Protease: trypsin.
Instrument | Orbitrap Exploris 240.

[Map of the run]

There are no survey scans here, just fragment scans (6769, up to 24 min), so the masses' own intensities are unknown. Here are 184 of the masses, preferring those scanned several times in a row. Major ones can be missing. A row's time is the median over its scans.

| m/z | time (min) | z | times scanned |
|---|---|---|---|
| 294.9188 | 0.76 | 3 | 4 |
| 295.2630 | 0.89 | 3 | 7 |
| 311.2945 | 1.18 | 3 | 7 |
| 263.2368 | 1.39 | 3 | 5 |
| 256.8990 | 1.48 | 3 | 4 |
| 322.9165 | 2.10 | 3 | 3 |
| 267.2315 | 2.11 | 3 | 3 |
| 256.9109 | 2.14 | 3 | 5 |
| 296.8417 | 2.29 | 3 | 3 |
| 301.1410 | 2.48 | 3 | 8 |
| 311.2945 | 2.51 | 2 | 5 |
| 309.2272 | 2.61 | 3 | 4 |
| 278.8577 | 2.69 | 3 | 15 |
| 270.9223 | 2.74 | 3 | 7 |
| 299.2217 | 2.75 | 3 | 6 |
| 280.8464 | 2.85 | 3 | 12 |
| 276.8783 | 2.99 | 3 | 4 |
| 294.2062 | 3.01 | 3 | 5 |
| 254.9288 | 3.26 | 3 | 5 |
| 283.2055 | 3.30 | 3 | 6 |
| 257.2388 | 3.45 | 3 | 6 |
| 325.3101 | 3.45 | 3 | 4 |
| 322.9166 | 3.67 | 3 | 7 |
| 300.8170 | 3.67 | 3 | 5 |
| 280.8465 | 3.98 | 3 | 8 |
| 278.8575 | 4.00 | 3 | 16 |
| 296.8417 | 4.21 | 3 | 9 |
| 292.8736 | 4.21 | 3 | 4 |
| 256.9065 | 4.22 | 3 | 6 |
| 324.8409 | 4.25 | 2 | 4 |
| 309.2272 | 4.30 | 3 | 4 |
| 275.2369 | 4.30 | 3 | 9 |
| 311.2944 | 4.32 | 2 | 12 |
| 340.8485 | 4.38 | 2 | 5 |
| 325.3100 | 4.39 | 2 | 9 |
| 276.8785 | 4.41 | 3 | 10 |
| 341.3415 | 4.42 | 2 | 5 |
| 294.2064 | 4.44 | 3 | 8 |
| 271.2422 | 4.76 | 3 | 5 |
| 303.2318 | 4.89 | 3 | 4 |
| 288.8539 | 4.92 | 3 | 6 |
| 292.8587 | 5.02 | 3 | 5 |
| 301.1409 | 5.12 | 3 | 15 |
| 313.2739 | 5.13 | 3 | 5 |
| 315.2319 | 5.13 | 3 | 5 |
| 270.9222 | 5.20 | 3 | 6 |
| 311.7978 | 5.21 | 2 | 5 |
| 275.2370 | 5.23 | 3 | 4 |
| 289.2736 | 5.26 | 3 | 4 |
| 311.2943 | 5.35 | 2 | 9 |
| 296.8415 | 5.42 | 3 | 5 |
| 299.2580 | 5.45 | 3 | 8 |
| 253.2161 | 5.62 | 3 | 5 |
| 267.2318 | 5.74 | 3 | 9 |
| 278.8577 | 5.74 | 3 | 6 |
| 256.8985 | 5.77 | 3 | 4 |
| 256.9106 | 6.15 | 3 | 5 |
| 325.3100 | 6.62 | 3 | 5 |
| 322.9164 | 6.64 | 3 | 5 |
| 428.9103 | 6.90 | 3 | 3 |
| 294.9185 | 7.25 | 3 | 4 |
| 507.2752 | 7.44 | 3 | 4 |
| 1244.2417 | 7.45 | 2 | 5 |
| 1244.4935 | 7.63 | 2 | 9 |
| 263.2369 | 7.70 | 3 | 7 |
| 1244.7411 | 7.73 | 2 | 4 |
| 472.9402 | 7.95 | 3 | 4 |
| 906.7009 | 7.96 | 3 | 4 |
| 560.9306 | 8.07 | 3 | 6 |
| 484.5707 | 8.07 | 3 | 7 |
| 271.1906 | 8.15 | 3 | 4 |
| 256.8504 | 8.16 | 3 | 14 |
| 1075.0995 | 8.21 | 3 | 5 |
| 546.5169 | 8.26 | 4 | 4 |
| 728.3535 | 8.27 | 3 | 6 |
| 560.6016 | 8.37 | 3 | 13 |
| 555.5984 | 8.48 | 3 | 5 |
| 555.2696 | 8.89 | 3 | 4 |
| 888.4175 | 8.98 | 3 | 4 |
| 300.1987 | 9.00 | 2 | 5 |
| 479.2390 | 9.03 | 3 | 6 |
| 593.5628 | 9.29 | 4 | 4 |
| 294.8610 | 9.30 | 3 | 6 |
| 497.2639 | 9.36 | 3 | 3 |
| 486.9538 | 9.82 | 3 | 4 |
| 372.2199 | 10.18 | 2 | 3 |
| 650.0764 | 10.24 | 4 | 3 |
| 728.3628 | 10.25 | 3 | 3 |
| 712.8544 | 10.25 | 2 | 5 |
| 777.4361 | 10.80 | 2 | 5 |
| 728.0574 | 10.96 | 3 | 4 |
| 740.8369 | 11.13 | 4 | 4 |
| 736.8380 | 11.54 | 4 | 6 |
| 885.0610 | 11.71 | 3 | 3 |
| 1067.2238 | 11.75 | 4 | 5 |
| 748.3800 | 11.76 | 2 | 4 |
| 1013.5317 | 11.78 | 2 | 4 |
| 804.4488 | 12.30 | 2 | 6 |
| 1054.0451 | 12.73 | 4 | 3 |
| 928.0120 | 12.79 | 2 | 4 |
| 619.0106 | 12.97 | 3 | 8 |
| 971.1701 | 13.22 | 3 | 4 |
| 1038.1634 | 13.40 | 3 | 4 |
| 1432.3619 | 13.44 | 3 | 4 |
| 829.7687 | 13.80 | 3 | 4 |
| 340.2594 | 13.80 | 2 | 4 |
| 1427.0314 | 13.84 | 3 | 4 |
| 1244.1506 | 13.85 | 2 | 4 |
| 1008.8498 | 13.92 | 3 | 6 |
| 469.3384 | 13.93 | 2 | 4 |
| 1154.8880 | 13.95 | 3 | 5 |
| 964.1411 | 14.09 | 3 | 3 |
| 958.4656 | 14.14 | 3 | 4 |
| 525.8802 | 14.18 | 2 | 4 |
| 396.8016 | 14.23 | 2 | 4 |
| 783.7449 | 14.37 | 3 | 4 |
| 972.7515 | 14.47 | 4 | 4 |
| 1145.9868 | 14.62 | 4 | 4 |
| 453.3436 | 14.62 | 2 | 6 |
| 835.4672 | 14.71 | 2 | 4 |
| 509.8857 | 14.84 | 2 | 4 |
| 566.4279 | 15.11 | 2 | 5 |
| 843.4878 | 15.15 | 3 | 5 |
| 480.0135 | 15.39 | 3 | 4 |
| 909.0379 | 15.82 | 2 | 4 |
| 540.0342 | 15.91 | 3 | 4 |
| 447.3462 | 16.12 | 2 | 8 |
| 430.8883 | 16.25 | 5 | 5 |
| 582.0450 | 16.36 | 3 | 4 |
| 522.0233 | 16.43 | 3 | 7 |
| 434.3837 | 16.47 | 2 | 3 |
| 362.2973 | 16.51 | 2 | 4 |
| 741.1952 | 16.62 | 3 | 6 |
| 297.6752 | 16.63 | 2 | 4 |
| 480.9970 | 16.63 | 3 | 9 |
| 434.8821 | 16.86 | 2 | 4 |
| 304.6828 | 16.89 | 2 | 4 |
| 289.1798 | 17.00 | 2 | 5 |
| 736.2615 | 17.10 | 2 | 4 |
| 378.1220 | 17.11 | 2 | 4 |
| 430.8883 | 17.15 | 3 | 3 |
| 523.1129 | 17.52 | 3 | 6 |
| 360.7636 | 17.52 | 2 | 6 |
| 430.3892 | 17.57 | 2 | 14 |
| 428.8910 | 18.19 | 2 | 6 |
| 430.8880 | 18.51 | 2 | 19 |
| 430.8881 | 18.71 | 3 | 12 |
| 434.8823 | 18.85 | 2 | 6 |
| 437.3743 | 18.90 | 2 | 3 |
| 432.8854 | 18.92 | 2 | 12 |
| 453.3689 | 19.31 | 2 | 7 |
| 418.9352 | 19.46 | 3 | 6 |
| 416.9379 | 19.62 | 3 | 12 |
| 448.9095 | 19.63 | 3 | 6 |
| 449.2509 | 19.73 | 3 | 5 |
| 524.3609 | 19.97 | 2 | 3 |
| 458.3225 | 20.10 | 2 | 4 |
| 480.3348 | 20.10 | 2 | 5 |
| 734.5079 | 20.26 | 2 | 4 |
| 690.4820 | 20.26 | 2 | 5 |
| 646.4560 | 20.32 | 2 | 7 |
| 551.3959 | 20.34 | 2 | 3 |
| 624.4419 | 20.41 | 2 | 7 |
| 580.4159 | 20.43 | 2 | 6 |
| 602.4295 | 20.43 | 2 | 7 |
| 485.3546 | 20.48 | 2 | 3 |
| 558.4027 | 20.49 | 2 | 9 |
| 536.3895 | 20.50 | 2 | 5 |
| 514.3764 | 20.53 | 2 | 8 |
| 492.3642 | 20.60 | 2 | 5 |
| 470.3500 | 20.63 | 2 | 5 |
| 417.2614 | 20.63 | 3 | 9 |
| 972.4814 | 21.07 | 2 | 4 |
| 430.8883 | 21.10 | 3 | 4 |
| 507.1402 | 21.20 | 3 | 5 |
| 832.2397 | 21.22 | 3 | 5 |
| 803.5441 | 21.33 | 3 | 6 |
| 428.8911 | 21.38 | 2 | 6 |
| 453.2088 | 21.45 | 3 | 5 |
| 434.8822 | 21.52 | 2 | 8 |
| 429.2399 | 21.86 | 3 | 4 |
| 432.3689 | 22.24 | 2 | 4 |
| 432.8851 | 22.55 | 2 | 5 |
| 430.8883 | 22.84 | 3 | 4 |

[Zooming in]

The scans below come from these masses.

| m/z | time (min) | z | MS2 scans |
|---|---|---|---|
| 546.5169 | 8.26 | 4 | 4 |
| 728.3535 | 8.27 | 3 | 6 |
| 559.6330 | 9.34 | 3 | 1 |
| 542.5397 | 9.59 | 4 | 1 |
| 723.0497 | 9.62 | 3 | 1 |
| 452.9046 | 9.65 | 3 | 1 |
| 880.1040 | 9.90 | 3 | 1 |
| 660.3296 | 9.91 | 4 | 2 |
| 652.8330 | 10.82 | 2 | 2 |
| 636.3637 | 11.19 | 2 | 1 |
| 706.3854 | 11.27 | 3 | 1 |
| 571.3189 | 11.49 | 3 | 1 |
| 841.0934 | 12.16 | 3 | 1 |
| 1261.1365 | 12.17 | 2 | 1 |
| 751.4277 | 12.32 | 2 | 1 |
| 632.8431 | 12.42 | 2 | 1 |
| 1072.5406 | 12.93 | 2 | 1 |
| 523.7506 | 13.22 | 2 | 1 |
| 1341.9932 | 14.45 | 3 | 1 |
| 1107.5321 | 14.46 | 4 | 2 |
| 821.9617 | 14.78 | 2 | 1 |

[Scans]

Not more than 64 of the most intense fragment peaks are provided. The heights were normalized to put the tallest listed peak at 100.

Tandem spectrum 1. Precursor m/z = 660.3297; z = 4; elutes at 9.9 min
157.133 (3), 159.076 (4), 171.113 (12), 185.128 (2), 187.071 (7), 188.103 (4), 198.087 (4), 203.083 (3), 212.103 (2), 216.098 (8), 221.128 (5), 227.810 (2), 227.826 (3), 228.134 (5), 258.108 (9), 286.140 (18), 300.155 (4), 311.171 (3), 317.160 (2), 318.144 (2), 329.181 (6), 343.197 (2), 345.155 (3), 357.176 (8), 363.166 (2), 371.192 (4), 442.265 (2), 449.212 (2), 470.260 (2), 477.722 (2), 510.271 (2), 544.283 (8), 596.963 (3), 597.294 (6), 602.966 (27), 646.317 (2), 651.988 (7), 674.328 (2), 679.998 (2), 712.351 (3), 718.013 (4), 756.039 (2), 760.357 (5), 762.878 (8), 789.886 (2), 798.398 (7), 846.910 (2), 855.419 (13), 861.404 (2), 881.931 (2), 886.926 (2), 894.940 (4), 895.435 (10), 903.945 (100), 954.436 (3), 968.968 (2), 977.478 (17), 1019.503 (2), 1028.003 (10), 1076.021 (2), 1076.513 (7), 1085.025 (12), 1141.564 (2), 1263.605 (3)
Peak identities:
544.283	y5+
760.357	y7+ +TD
449.212	y8++ +H
954.436	y9+ +G
477.722	y9++
712.351	y13++
762.878	y14++ +T
798.398	y15++ +A
855.419	y16++ +N
903.945	y17++ +P
602.966	y17+++
977.478	y18++ +F
651.988	y18+++
1028.003	y19++ +T
1085.025	y20++ +N
1141.564	y21++ +L
171.113	b2+ +VA
286.140	b3+ +D
357.176	b4+ +A
470.260	b5+ +L
789.886	y15-NH3++
846.910	y16-NH3++
894.940	y17-H2O++
895.435	y17-NH3++
968.968	y18-NH3++
1076.021	y20-H2O++
1076.513	y20-NH3++
329.181	a4+
442.265	a5+
157.133	internal-AL-CO
159.076	internal-TG
185.128	internal-AL
187.071	internal-AD
188.103	internal-NT-CO
198.087	internal-NT-H2O
212.103	internal-PN
216.098	internal-NT
228.134	internal-LN
258.108	internal-ADA
300.155	internal-DAL
345.155	internal-NTF-H2O
363.166	internal-NTF
371.192	internal-ADAL
Possible identities:
1. VADALNTFPNATARIEGHTDNTGPR - firm

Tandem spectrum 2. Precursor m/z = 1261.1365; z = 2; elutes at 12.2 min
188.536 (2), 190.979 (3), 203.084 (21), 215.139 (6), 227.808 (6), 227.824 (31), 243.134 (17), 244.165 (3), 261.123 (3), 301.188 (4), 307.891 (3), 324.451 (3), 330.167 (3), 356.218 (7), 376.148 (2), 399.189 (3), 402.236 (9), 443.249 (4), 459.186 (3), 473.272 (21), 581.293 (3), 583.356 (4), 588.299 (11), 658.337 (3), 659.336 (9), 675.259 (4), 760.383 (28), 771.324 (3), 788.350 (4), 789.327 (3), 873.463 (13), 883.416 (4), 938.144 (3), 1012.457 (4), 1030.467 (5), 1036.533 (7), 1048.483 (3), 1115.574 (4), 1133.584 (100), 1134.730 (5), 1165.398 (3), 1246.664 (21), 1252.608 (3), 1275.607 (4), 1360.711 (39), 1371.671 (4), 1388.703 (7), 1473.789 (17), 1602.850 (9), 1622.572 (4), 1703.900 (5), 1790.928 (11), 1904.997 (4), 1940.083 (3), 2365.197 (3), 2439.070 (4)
Peak identities:
244.165	y2+ +PK
301.188	y3+ +G
402.236	y4+ +T
473.272	y5+ +A
588.299	y6+ +D
659.336	y7+ +A
760.383	y8+ +T
873.463	y9+ +I
1036.533	y10+ +Y
1133.584	y11+ +P
1246.664	y12+ +L
1360.711	y13+ +N
1473.789	y14+ +I
1602.850	y15+ +E
1703.900	y16+ +T
1790.928	y17+ +S
243.134	b2+ +IE
356.218	b3+ +L
443.249	b4+ +S
1048.483	b10+
1275.607	b12+ +IN
1388.703	b13+ +L
1115.574	y11-H2O+
1030.467	b10-H2O+
1371.671	b13-NH3+
215.139	a2+
1252.608	p-NH3++
261.123	internal-PY
330.167	internal-ELS
376.148	internal-SSSN
Possible identities:
1. IELSSSNSTEINLPYITADATGPK - firm

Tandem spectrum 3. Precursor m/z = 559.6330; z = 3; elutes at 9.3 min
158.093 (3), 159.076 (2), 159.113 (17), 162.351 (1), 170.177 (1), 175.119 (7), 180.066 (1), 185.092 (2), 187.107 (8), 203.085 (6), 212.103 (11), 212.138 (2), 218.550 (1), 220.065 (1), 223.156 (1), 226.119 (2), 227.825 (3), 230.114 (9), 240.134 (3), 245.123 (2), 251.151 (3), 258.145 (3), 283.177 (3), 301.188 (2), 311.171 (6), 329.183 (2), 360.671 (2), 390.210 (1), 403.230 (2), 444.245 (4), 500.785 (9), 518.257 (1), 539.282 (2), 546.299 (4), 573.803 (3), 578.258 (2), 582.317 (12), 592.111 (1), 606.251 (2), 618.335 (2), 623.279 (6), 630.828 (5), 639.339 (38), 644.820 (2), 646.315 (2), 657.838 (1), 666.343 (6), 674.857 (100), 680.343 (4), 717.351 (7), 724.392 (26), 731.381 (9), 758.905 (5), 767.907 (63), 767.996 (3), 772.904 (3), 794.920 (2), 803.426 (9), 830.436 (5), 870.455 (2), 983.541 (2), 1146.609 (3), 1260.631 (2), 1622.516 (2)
Peak identities:
175.119	y1+ +R
390.210	y3+ +QS
546.299	y5+ +GV
731.381	y7+ +GQ
444.245	y8++ +R
500.785	y9++ +L
582.317	y10++ +Y
639.339	y11++ +N
674.857	y12++ +A
724.392	y13++ +V
767.907	y14++ +S
803.426	y15++ +A
230.114	b3+ +AAS
329.183	b4+ +V
158.093	y1-NH3+
245.123	y2-NH3+
870.455	y8-NH3+
983.541	y9-NH3+
1146.609	y10-NH3+
573.803	y10-NH3++
630.828	y11-NH3++
666.343	y12-NH3++
758.905	y14-H2O++
794.920	y15-NH3++
212.103	b3-H2O+
311.171	b4-H2O+
301.188	a4+
159.076	internal-AS
159.113	internal-SV-CO
187.107	internal-SV
240.134	internal-ASV-H2O
258.145	internal-ASV
Possible identities:
1. AASVANYLRGQGVQSR - firm

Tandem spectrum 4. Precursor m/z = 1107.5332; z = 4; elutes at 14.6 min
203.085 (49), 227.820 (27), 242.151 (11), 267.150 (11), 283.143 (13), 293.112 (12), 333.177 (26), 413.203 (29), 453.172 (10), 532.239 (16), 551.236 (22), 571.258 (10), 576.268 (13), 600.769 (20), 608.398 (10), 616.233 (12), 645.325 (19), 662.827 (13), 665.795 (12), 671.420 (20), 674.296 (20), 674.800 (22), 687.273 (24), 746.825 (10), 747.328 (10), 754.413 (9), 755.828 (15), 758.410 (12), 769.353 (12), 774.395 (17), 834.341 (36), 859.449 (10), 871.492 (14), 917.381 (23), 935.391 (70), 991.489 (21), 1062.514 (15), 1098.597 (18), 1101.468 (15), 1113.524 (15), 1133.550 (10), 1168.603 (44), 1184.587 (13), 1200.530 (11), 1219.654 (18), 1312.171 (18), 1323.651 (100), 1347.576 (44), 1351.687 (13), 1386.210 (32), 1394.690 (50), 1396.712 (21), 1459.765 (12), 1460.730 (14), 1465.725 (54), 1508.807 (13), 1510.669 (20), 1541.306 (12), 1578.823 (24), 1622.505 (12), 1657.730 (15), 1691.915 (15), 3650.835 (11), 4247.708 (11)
Peak identities:
333.177	y3+ +GEK
774.395	y7+
1113.524	y10+ +SHD
1323.651	y12+ +PI
1394.690	y13+ +A
1465.725	y14+ +A
1578.823	y15+ +L
1691.915	y16+ +L
1168.603	y22++
1312.171	y25++ +GET
453.172	b4+
616.233	b5+ +Y
687.273	b6+ +A
834.341	b7+ +F
935.391	b8+ +T
1347.576	b12+
674.296	b12++
1510.669	b13+ +Y
755.828	b13++
1657.730	b14+ +F
917.381	b8-H2O+
1101.468	b10-H2O+
551.236	b10-H2O++
1200.530	b11-H2O+
600.769	b11-H2O++
746.825	b13-H2O++
293.112	internal-EY
413.203	internal-PSVE
532.239	internal-PFSAE
576.268	internal-PSVEY
645.325	internal-PFSAEL
674.800	b12++ 13C
747.328	b13-H2O++ 13C
Possible identities:
1. ADHEYAFTPSVEYFFGETPFSAELLLAAPISHDVNLDGEK - good

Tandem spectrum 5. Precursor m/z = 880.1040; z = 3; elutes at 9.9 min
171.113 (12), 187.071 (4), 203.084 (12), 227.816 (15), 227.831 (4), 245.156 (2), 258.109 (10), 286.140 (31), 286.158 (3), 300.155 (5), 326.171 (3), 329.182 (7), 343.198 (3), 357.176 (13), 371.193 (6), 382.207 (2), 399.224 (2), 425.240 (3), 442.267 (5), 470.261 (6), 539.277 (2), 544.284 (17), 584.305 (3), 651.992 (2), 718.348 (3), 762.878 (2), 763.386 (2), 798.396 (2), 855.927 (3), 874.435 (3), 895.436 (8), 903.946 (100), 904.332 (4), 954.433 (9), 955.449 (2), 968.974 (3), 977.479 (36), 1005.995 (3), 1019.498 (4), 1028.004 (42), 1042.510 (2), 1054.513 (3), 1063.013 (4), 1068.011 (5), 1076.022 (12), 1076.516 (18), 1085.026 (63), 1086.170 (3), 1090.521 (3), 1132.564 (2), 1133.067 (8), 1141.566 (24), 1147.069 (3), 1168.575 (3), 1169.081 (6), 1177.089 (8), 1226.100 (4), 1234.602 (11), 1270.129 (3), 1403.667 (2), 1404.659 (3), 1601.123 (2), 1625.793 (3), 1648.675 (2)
Same neutral mass as scan 1, at another charge and at about the same time. Recurring here: that scan's y9+, y14++, y15++, y17++, y18++, y19++, y20++ and y21++.
Peak identities:
544.284	y5+
954.433	y9+
762.878	y14++
798.396	y15++ +A
903.946	y17++ +PN
977.479	y18++ +F
1028.004	y19++ +T
1085.026	y20++ +N
1141.566	y21++ +L
1177.089	y22++ +A
1234.602	y23++ +D
1270.129	y24++ +A
171.113	b2+ +VA
286.140	b3+ +D
357.176	b4+ +A
470.261	b5+ +L
584.305	b6+ +N
895.436	y17-NH3++
968.974	y18-NH3++
1019.498	y19-NH3++
1076.022	y20-H2O++
1076.516	y20-NH3++
1132.564	y21-H2O++
1168.575	y22-NH3++
329.182	a4+
442.267	a5+
874.435	p-NH3+++
187.071	internal-AD
258.109	internal-ADA
300.155	internal-DAL
371.193	internal-ADAL
763.386	y14++ 13C
1169.081	y22-NH3++ 13C
Possible identities:
1. VADALNTFPNATARIEGHTDNTGPR - firm

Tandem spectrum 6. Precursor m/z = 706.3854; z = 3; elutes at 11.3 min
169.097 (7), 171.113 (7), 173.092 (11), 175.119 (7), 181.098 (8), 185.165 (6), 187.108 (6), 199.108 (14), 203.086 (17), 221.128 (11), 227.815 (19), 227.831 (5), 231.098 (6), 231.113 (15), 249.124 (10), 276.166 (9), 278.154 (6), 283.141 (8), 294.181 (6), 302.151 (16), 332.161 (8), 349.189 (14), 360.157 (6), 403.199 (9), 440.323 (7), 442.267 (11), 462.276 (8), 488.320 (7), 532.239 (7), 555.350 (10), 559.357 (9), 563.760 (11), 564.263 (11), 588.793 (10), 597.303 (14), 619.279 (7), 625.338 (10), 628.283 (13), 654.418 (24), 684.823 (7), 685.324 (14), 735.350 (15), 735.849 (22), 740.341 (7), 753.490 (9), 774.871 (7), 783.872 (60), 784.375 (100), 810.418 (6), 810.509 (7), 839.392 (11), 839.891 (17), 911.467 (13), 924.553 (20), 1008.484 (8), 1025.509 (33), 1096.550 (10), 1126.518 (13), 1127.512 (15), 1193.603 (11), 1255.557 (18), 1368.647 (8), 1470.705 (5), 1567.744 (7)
Peak identities:
278.154	y2+ +MK
349.189	y3+ +A
462.276	y4+ +I
625.338	y5+ +Y
810.418	y7+ +NA
911.467	y8+ +T
1025.509	y9+ +N
1096.550	y10+ +A
1193.603	y11+ +P
597.303	y11++
442.267	b4+
555.350	b5+ +L
654.418	b6+ +V
753.490	b7+ +V
810.509	b8+ +G
924.553	b9+ +N
332.161	y3-NH3+
1008.484	y9-NH3+
588.793	y11-NH3++
187.108	a2+
283.141	internal-NPA
440.323	internal-VKVL
Possible identities:
1. DVKVLVVGNPANTNAYIAMK - firm

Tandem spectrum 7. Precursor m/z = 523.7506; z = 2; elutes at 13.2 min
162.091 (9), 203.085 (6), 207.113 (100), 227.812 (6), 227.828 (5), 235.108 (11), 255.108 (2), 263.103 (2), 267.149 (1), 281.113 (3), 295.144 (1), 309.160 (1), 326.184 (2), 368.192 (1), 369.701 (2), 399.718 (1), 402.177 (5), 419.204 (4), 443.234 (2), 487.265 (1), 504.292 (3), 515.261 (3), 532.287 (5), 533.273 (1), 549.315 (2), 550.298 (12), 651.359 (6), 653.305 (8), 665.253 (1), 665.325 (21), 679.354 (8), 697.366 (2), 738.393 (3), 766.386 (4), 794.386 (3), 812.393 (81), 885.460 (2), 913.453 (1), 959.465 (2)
Peak identities:
281.113	y2+ +FD
550.298	y4+ +RL
665.325	y5+ +D
812.393	y6+ +F
959.465	y7+ +F
235.108	b2+ +SF
653.305	b5+ +FDR
766.386	b6+ +L
913.453	b7+ +F
263.103	y2-H2O+
532.287	y4-H2O+
533.273	y4-NH3+
794.386	y6-H2O+
207.113	a2+
738.393	a6+
885.460	a7+
267.149	internal-FF-CO
295.144	internal-FF
419.204	internal-FDR
Possible identities:
1. SFFDRLFD - firm

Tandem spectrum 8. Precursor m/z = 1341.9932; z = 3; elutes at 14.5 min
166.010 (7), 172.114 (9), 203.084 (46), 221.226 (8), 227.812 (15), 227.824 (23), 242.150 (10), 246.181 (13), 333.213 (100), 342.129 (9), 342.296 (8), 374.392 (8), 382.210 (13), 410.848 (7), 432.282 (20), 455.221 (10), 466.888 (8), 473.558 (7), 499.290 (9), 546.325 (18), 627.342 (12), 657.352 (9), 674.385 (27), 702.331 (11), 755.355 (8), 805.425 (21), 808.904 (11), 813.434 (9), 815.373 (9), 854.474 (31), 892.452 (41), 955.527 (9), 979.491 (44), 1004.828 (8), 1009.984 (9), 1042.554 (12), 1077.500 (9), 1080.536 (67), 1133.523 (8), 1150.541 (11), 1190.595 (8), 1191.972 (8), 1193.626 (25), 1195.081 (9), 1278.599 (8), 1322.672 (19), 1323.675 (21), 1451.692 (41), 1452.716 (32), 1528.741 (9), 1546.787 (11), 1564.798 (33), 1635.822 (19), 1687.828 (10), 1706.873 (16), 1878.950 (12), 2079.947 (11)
Peak identities:
246.181	y2+ +VK
333.213	y3+ +S
432.282	y4+ +V
546.325	y5+ +N
674.385	y6+ +Q
805.425	y7+ +M
892.452	y8+ +S
979.491	y9+ +S
1080.536	y10+ +T
1193.626	y11+ +I
1322.672	y12+ +E
1564.798	y14+ +LE
1635.822	y15+ +A
1706.873	y16+ +A
1878.950	y18+ +TA
242.150	b2+ +LQ
499.290	b5+ +SAV
627.342	b6+ +Q
854.474	b8+ +NL
955.527	b9+ +T
1042.554	b10+ +S
1687.828	b17+
657.352	y6-NH3+
1546.787	y14-H2O+
382.210	b4-H2O+
1323.675	y12+ 13C
Possible identities:
1. LQSAVQNLTSSSNSQAASLEETAAALEEITSSMQNVSVK - firm

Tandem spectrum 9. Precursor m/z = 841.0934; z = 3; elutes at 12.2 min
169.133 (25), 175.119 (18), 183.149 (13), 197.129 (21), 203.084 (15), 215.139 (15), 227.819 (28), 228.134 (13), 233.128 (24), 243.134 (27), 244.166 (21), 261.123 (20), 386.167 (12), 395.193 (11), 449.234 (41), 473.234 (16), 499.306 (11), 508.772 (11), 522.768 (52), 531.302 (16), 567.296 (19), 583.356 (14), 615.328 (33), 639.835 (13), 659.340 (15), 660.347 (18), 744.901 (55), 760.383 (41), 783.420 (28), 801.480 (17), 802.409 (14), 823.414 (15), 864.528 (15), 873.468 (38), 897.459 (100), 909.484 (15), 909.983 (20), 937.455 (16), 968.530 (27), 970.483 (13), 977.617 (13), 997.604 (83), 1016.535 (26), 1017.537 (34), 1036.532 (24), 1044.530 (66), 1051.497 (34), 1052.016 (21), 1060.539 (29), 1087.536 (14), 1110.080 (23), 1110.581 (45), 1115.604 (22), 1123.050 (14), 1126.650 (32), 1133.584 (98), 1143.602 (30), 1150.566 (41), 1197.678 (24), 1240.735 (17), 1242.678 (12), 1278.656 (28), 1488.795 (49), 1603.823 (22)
Same neutral mass as scan 2, in a different charge state and at about the same time. Shared peaks include scan 2's b2+, y2+, y7+, y8+, y9+, y10+ and y11+.
Peak identities:
244.166	y2+ +PK
659.340	y7+
760.383	y8+ +T
873.468	y9+ +I
1036.532	y10+ +Y
1133.584	y11+ +P
567.296	y11++
243.134	b2+ +IE
228.134	y5-H2O++
615.328	y12-NH3++
215.139	a2+
Possible identities:
1. IELSSSNSTEINLPYITADATGPK - good

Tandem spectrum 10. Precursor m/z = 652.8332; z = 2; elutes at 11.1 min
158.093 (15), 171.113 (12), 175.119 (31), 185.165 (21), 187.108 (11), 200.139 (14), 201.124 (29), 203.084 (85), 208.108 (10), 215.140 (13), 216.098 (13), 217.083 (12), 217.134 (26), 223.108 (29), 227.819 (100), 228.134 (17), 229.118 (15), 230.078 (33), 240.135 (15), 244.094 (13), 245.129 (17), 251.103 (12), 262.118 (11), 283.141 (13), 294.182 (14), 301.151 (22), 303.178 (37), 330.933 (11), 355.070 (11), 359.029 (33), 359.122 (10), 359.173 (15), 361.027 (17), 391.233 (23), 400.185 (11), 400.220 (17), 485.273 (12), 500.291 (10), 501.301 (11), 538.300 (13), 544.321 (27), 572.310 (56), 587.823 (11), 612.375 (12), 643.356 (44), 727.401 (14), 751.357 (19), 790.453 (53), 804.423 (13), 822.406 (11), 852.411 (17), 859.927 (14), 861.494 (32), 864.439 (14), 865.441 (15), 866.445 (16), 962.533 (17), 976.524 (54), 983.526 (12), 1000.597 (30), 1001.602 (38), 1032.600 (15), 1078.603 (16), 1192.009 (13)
Peak identities:
175.119	y1+ +R
544.321	y5+
790.453	y7+ +FV
861.494	y8+ +A
976.524	y9+ +D
538.300	y10++ +V
230.078	b3+ +GGD
158.093	y1-NH3+
Possible identities:
1. GGDVDAFVAQAVR - firm

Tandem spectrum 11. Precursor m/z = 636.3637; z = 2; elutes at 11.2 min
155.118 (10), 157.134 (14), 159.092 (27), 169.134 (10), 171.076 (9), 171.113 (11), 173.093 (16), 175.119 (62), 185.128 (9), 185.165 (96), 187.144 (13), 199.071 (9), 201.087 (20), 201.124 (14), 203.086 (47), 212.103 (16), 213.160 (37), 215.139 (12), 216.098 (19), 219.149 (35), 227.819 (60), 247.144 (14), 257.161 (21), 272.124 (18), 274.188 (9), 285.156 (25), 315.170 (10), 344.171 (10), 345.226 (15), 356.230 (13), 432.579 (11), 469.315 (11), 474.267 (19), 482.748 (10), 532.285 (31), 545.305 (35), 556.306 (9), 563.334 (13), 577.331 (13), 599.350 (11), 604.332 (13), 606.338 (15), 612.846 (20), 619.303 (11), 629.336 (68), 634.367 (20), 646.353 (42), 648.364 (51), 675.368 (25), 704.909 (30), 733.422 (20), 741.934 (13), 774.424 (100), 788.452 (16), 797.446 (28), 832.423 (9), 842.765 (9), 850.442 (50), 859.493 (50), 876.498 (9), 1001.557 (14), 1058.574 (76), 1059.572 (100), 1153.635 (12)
Peak identities:
604.332	y5+
675.368	y6+ +A
788.452	y7+ +I
859.493	y8+ +A
1059.572	y10+ +AE
213.160	b2+ +LV
185.165	a2+
272.124	internal-AEA
Possible identities:
1. LVAEAIASQLEK - good

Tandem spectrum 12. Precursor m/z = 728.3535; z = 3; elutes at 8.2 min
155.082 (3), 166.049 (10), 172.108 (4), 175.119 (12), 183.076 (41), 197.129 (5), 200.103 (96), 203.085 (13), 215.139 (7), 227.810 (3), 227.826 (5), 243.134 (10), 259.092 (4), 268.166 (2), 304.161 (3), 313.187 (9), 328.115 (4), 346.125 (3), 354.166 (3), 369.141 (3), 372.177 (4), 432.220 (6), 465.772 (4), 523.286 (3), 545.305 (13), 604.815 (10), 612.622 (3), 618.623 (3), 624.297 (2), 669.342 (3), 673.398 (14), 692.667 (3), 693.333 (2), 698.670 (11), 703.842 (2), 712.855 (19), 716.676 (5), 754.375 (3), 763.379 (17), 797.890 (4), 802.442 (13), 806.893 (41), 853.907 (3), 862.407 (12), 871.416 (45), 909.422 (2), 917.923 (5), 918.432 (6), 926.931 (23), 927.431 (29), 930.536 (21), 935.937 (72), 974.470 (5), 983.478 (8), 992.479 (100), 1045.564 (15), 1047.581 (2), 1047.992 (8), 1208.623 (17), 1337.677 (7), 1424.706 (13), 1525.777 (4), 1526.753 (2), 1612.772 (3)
Peak identities:
175.119	y1+ +R
304.161	y2+ +E
432.220	y3+ +Q
545.305	y4+ +L
673.398	y5+ +K
802.442	y6+ +E
930.536	y7+ +K
465.772	y7++
1045.564	y8+ +D
523.286	y8++
1208.623	y9+ +Y
604.815	y9++
1337.677	y10+ +E
669.342	y10++
1424.706	y11+ +S
712.855	y11++
763.379	y12++ +T
1612.772	y13+ +S
806.893	y13++
871.416	y14++ +E
935.937	y15++ +E
624.297	y15+++
992.479	y16++ +I
200.103	b2+ +AQ
313.187	b3+ +I
754.375	y12-H2O++
797.890	y13-H2O++
862.407	y14-H2O++
926.931	y15-H2O++
927.431	y15-NH3++
983.478	y16-H2O++
1047.992	y17-NH3++
183.076	b2-NH3+
172.108	a2+
215.139	internal-IE-CO
243.134	internal-IE
259.092	internal-EE
328.115	internal-EES-H2O
346.125	internal-EES
354.166	internal-IEE-H2O
372.177	internal-IEE
Possible identities:
1. AQIEESTSEYDKEKLQER - firm

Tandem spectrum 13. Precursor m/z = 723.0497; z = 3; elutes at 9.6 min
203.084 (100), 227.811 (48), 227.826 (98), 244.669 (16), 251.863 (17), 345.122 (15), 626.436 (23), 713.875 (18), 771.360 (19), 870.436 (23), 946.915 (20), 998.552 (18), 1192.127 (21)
Peak identities:
626.436	y5+
998.552	y8+ +NEE
771.360	b6+
870.436	b7+ +V
Possible identities:
1. RLNEEEVAEVNEEPKLIR - tentative

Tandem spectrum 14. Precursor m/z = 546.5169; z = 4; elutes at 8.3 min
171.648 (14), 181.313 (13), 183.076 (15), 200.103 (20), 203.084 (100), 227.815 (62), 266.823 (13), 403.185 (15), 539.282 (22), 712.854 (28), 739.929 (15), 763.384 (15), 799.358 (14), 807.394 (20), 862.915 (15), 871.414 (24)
Same neutral mass as scan 12, in a different charge state and at about the same time. The peaks in common include that scan's b2+, y11++, y12++ and y14++.
Peak identities:
712.854	y11++
763.384	y12++ +T
871.414	y14++ +ES
200.103	b2+ +AQ
862.915	y14-NH3++
183.076	b2-NH3+
Possible identities:
1. AQIEESTSEYDKEKLQER - tentative

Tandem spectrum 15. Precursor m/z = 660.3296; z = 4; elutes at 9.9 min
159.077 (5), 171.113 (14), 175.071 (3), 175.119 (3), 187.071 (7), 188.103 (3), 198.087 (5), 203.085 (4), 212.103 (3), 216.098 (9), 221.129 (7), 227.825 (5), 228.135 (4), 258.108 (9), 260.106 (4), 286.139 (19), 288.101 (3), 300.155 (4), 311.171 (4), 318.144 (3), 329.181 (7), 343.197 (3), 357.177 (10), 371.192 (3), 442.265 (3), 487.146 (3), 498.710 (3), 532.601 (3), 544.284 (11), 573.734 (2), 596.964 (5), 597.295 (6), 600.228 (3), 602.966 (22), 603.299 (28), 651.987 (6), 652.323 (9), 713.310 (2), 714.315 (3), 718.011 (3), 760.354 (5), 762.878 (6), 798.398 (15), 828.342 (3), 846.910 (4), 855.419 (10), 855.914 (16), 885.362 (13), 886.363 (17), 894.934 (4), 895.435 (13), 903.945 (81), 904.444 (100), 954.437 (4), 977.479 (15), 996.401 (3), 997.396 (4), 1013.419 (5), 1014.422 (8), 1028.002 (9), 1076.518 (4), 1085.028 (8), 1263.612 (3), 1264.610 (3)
Same precursor as scan 1 and at about the same time. Shared peaks include scan 1's y15++, y16++, y17++, y17+++, y18++, y18+++, y19++ and y20++.
Peak identities:
175.119	y1+ +R
544.284	y5+
760.354	y7+ +TD
954.437	y9+ +GH
762.878	y14++
798.398	y15++ +A
532.601	y15+++
855.419	y16++ +N
903.945	y17++ +P
602.966	y17+++
977.479	y18++ +F
651.987	y18+++
1028.002	y19++ +T
1085.028	y20++ +N
171.113	b2+ +VA
286.139	b3+ +D
357.177	b4+ +A
846.910	y16-NH3++
894.934	y17-H2O++
895.435	y17-NH3++
1076.518	y20-NH3++
329.181	a4+
159.077	internal-TG
187.071	internal-AD
188.103	internal-NT-CO
198.087	internal-NT-H2O
212.103	internal-PN
216.098	internal-NT
228.135	internal-LN
258.108	internal-ADA
300.155	internal-DAL
371.192	internal-ADAL
603.299	y17+++ 13C
652.323	y18+++ 13C
855.914	y16++ 13C
904.444	y17++ 13C
Possible identities:
1. VADALNTFPNATARIEGHTDNTGPR - firm

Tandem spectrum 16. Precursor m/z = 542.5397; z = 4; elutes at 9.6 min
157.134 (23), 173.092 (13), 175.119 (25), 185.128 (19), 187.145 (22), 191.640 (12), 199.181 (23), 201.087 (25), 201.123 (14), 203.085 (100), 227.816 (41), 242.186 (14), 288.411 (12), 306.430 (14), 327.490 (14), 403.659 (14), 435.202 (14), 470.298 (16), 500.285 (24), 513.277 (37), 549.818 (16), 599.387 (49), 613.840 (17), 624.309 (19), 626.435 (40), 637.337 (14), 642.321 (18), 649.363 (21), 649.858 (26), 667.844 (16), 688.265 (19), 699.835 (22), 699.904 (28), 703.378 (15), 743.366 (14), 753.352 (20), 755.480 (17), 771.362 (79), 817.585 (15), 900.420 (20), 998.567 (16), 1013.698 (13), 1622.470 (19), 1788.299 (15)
Peak identities:
175.119	y1+ +R
626.435	y5+
755.480	y6+ +E
998.567	y8+ +NE
613.840	y10++ +EV
649.363	y11++ +A
513.277	b4+
642.321	b5+ +E
771.362	b6+ +E
624.309	b5-H2O+
753.352	b6-H2O+
743.366	a6+
Possible identities:
1. RLNEEEVAEVNEEPKLIR - firm

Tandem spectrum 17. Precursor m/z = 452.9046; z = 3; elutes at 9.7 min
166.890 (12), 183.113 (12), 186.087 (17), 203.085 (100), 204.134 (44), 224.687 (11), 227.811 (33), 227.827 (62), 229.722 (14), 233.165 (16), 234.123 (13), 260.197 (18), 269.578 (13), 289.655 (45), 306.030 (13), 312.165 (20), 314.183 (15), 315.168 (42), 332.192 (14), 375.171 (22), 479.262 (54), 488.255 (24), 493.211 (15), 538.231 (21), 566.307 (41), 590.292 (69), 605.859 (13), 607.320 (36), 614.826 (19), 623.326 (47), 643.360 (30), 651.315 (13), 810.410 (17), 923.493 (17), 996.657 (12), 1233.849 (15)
Peak identities:
204.134	y2+ +GK
332.192	y3+ +Q
479.262	y4+ +F
607.320	y5+ +Q
375.171	b3+ +MKD
488.255	b4+ +I
651.315	b5+ +Y
314.183	y3-H2O+
315.168	y3-NH3+
590.292	y5-NH3+
623.326	a5+
Possible identities:
1. MKDIYVQFQGK - firm

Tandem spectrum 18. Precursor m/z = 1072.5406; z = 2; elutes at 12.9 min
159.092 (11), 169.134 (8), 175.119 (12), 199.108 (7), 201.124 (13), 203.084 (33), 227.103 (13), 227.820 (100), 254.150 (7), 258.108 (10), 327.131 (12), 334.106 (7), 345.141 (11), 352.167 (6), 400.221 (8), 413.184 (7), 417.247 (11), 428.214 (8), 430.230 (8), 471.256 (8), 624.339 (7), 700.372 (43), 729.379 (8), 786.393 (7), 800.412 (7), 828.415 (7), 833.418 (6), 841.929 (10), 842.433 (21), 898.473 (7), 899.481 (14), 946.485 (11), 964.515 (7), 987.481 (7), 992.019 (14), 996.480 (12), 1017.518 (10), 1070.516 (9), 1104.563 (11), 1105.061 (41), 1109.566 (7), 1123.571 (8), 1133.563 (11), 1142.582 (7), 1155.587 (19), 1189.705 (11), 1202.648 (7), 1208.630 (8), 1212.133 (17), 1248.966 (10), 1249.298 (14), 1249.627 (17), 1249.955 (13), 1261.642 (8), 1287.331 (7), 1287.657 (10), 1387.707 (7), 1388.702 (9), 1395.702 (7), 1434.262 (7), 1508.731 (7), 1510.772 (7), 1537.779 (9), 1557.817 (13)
Peak identities:
417.247	y4+
946.485	y9+
1017.518	y10+ +A
1387.707	y14+
1557.817	y16+ +GI
258.108	b3+ +AAD
345.141	b4+ +S
400.221	y4-NH3+
842.433	y8-NH3+
327.131	b4-H2O+
1388.702	y14+ 13C
Possible identities:
1. AADSIEGIDAAIASIEAEKAAQ - good

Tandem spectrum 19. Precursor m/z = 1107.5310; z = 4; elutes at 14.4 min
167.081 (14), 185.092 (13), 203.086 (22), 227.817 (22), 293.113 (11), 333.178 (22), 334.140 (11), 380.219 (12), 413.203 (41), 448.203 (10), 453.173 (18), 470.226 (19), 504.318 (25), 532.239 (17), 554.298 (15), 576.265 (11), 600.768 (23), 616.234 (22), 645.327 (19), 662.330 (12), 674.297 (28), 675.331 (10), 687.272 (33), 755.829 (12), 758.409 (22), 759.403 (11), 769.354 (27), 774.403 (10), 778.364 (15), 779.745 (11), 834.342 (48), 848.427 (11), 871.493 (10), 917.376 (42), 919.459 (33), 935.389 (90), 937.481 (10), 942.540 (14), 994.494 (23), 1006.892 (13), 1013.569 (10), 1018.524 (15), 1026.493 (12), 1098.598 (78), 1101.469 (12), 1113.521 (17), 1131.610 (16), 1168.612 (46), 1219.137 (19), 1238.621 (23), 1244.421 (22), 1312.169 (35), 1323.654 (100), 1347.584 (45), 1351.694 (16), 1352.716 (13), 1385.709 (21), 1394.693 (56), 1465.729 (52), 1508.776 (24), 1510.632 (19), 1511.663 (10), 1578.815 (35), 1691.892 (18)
Same precursor as scan 4 and at about the same time. Shared peaks include scan 4's y10+, y12+, y13+, y14+, y15+, y16+, y22++ and y25++.
Peak identities:
333.178	y3+ +GEK
448.203	y4+ +D
675.331	y6+ +NL
774.403	y7+ +V
1026.493	y9+ +HD
1113.521	y10+ +S
1323.654	y12+ +PI
662.330	y12++
1394.693	y13+ +A
1465.729	y14+ +A
1578.815	y15+ +L
1691.892	y16+ +L
1168.612	y22++
1219.137	y23++ +T
1312.169	y25++ +GE
1385.709	y26++ +F
453.173	b4+
616.234	b5+ +Y
687.272	b6+ +A
834.342	b7+ +F
935.389	b8+ +T
1347.584	b12+
674.297	b12++
755.829	b13++ +Y
917.376	b8-H2O+
1101.469	b10-H2O+
600.768	b11-H2O++
167.081	internal-PS-H2O
185.092	internal-PS
293.113	internal-EY
334.140	internal-FGE
413.203	internal-PSVE
532.239	internal-PFSAE
576.265	internal-PSVEY
645.327	internal-PFSAEL
Possible identities:
1. ADHEYAFTPSVEYFFGETPFSAELLLAAPISHDVNLDGEK - firm

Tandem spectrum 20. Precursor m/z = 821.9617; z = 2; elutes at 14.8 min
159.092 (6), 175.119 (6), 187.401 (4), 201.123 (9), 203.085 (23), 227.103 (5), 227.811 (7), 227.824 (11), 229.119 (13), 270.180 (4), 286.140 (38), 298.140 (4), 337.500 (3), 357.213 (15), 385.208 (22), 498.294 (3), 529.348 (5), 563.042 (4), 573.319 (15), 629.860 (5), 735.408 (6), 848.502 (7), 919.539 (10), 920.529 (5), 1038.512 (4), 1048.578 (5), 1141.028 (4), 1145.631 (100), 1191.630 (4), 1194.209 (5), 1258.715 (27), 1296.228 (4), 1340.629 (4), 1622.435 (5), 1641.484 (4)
Peak identities:
175.119	y1+ +R
735.408	y6+
848.502	y7+ +L
919.539	y8+ +A
1048.578	y9+ +E
1145.631	y10+ +P
573.319	y10++
1258.715	y11+ +L
629.860	y11++
229.119	b2+ +DI
286.140	b3+ +G
385.208	b4+ +V
498.294	b5+ +L
201.123	a2+
357.213	a4+
227.103	internal-PE
270.180	internal-IGV
298.140	internal-PEA
Possible identities:
1. DIGVLPEALLNYLGR - firm

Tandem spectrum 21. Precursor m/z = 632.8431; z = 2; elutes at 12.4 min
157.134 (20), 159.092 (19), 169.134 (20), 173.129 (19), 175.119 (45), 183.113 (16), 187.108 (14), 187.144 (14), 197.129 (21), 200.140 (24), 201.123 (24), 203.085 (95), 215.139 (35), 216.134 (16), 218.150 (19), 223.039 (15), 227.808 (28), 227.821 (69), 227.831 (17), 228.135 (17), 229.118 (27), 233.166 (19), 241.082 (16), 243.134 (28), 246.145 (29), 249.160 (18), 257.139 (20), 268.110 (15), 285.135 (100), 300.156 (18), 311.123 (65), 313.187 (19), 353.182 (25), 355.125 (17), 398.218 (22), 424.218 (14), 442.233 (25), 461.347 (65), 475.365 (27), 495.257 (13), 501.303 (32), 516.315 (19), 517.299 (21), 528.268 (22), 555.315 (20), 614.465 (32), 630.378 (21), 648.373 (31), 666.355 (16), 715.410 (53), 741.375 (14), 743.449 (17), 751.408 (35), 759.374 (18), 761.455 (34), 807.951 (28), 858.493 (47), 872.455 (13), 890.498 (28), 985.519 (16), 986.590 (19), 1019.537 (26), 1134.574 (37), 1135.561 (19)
Peak identities:
246.145	y2+ +NI
216.134	b2+ +SK
501.303	b5+ +LTA
648.373	b6+ +F
761.455	b7+ +I
890.498	b8+ +E
1019.537	b9+ +E
228.135	y2-H2O+
229.118	y2-NH3+
743.449	b7-H2O+
Possible identities:
1. SKLTAFIEENI - good

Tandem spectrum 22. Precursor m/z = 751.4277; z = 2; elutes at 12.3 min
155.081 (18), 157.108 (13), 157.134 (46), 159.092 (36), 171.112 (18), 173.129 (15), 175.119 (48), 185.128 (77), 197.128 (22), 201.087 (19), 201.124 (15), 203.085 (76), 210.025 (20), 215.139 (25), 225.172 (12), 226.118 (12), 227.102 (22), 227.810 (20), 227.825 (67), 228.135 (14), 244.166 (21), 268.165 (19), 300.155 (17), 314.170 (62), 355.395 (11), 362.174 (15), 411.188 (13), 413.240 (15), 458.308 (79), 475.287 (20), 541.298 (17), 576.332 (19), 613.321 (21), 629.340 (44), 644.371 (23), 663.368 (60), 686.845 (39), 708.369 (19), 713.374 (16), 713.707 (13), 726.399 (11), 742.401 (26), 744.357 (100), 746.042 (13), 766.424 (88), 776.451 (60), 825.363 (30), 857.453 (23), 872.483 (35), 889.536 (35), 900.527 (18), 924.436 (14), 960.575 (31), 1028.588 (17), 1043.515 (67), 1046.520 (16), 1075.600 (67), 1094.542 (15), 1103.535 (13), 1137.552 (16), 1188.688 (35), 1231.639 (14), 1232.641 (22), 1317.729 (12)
Peak identities:
475.287	y4+
576.332	y5+ +T
663.368	y6+ +S
776.451	y7+ +I
889.536	y8+ +L
960.575	y9+ +A
1075.600	y10+ +D
1188.688	y11+ +I
1317.729	y12+ +E
185.128	b2+ +IA
314.170	b3+ +E
613.321	b6+ +IDA
726.399	b7+ +L
157.134	a2+
300.155	internal-IDA
413.240	internal-IDAL
Possible identities:
1. IAEIDALISTQLSK - firm

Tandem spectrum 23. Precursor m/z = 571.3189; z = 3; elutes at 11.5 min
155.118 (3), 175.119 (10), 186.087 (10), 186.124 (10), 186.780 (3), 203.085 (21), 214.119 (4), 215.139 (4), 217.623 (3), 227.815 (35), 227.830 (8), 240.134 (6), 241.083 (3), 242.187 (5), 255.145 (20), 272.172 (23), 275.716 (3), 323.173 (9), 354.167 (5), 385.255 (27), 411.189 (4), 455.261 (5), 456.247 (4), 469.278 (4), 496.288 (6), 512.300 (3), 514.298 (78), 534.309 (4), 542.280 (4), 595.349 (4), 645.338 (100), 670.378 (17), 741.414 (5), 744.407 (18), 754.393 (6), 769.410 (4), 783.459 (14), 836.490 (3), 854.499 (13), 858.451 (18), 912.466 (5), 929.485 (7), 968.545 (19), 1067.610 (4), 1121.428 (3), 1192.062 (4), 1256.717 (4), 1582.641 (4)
Peak identities:
175.119	y1+ +R
272.172	y2+ +P
385.255	y3+ +I
514.298	y4+ +E
645.338	y5+ +M
323.173	y5++
744.407	y6+ +V
858.451	y7+ +N
929.485	y8+ +A
242.187	b2+ +LK
670.378	b6+
783.459	b7+ +L
854.499	b8+ +A
968.545	b9+ +N
1067.610	b10+ +V
534.309	b10++
255.145	y2-NH3+
496.288	y4-H2O+
912.466	y8-NH3+
456.247	y8-H2O++
595.349	b5-H2O+
836.490	b8-H2O+
186.087	internal-AN
186.124	internal-NV-CO
214.119	internal-NV
Possible identities:
1. LKEELGLANVMEIPR - firm

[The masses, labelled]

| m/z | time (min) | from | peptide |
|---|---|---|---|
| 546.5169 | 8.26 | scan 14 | AQIEESTSEYDKEKLQER (uncertain) |
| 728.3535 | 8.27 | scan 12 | AQIEESTSEYDKEKLQER |
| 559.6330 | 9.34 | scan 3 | AASVANYLRGQGVQSR |
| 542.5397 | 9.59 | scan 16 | RLNEEEVAEVNEEPKLIR |
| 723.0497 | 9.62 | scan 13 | RLNEEEVAEVNEEPKLIR (uncertain) |
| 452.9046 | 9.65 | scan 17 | MKDIYVQFQGK |
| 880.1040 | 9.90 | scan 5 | VADALNTFPNATARIEGHTDNTGPR |
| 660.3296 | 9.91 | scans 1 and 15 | VADALNTFPNATARIEGHTDNTGPR |
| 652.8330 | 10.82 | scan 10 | GGDVDAFVAQAVR |
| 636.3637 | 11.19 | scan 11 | LVAEAIASQLEK |
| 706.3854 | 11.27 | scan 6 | DVKVLVVGNPANTNAYIAMK |
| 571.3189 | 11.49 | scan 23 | LKEELGLANVMEIPR |
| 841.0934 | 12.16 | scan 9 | IELSSSNSTEINLPYITADATGPK |
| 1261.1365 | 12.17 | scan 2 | IELSSSNSTEINLPYITADATGPK |
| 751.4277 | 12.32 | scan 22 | IAEIDALISTQLSK |
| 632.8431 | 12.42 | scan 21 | SKLTAFIEENI |
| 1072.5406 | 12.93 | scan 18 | AADSIEGIDAAIASIEAEKAAQ |
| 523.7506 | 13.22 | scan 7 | SFFDRLFD |
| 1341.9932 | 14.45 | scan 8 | LQSAVQNLTSSSNSQAASLEETAAALEEITSSMQNVSVK |
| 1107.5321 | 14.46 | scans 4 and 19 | ADHEYAFTPSVEYFFGETPFSAELLLAAPISHDVNLDGEK |
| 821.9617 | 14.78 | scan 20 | DIGVLPEALLNYLGR |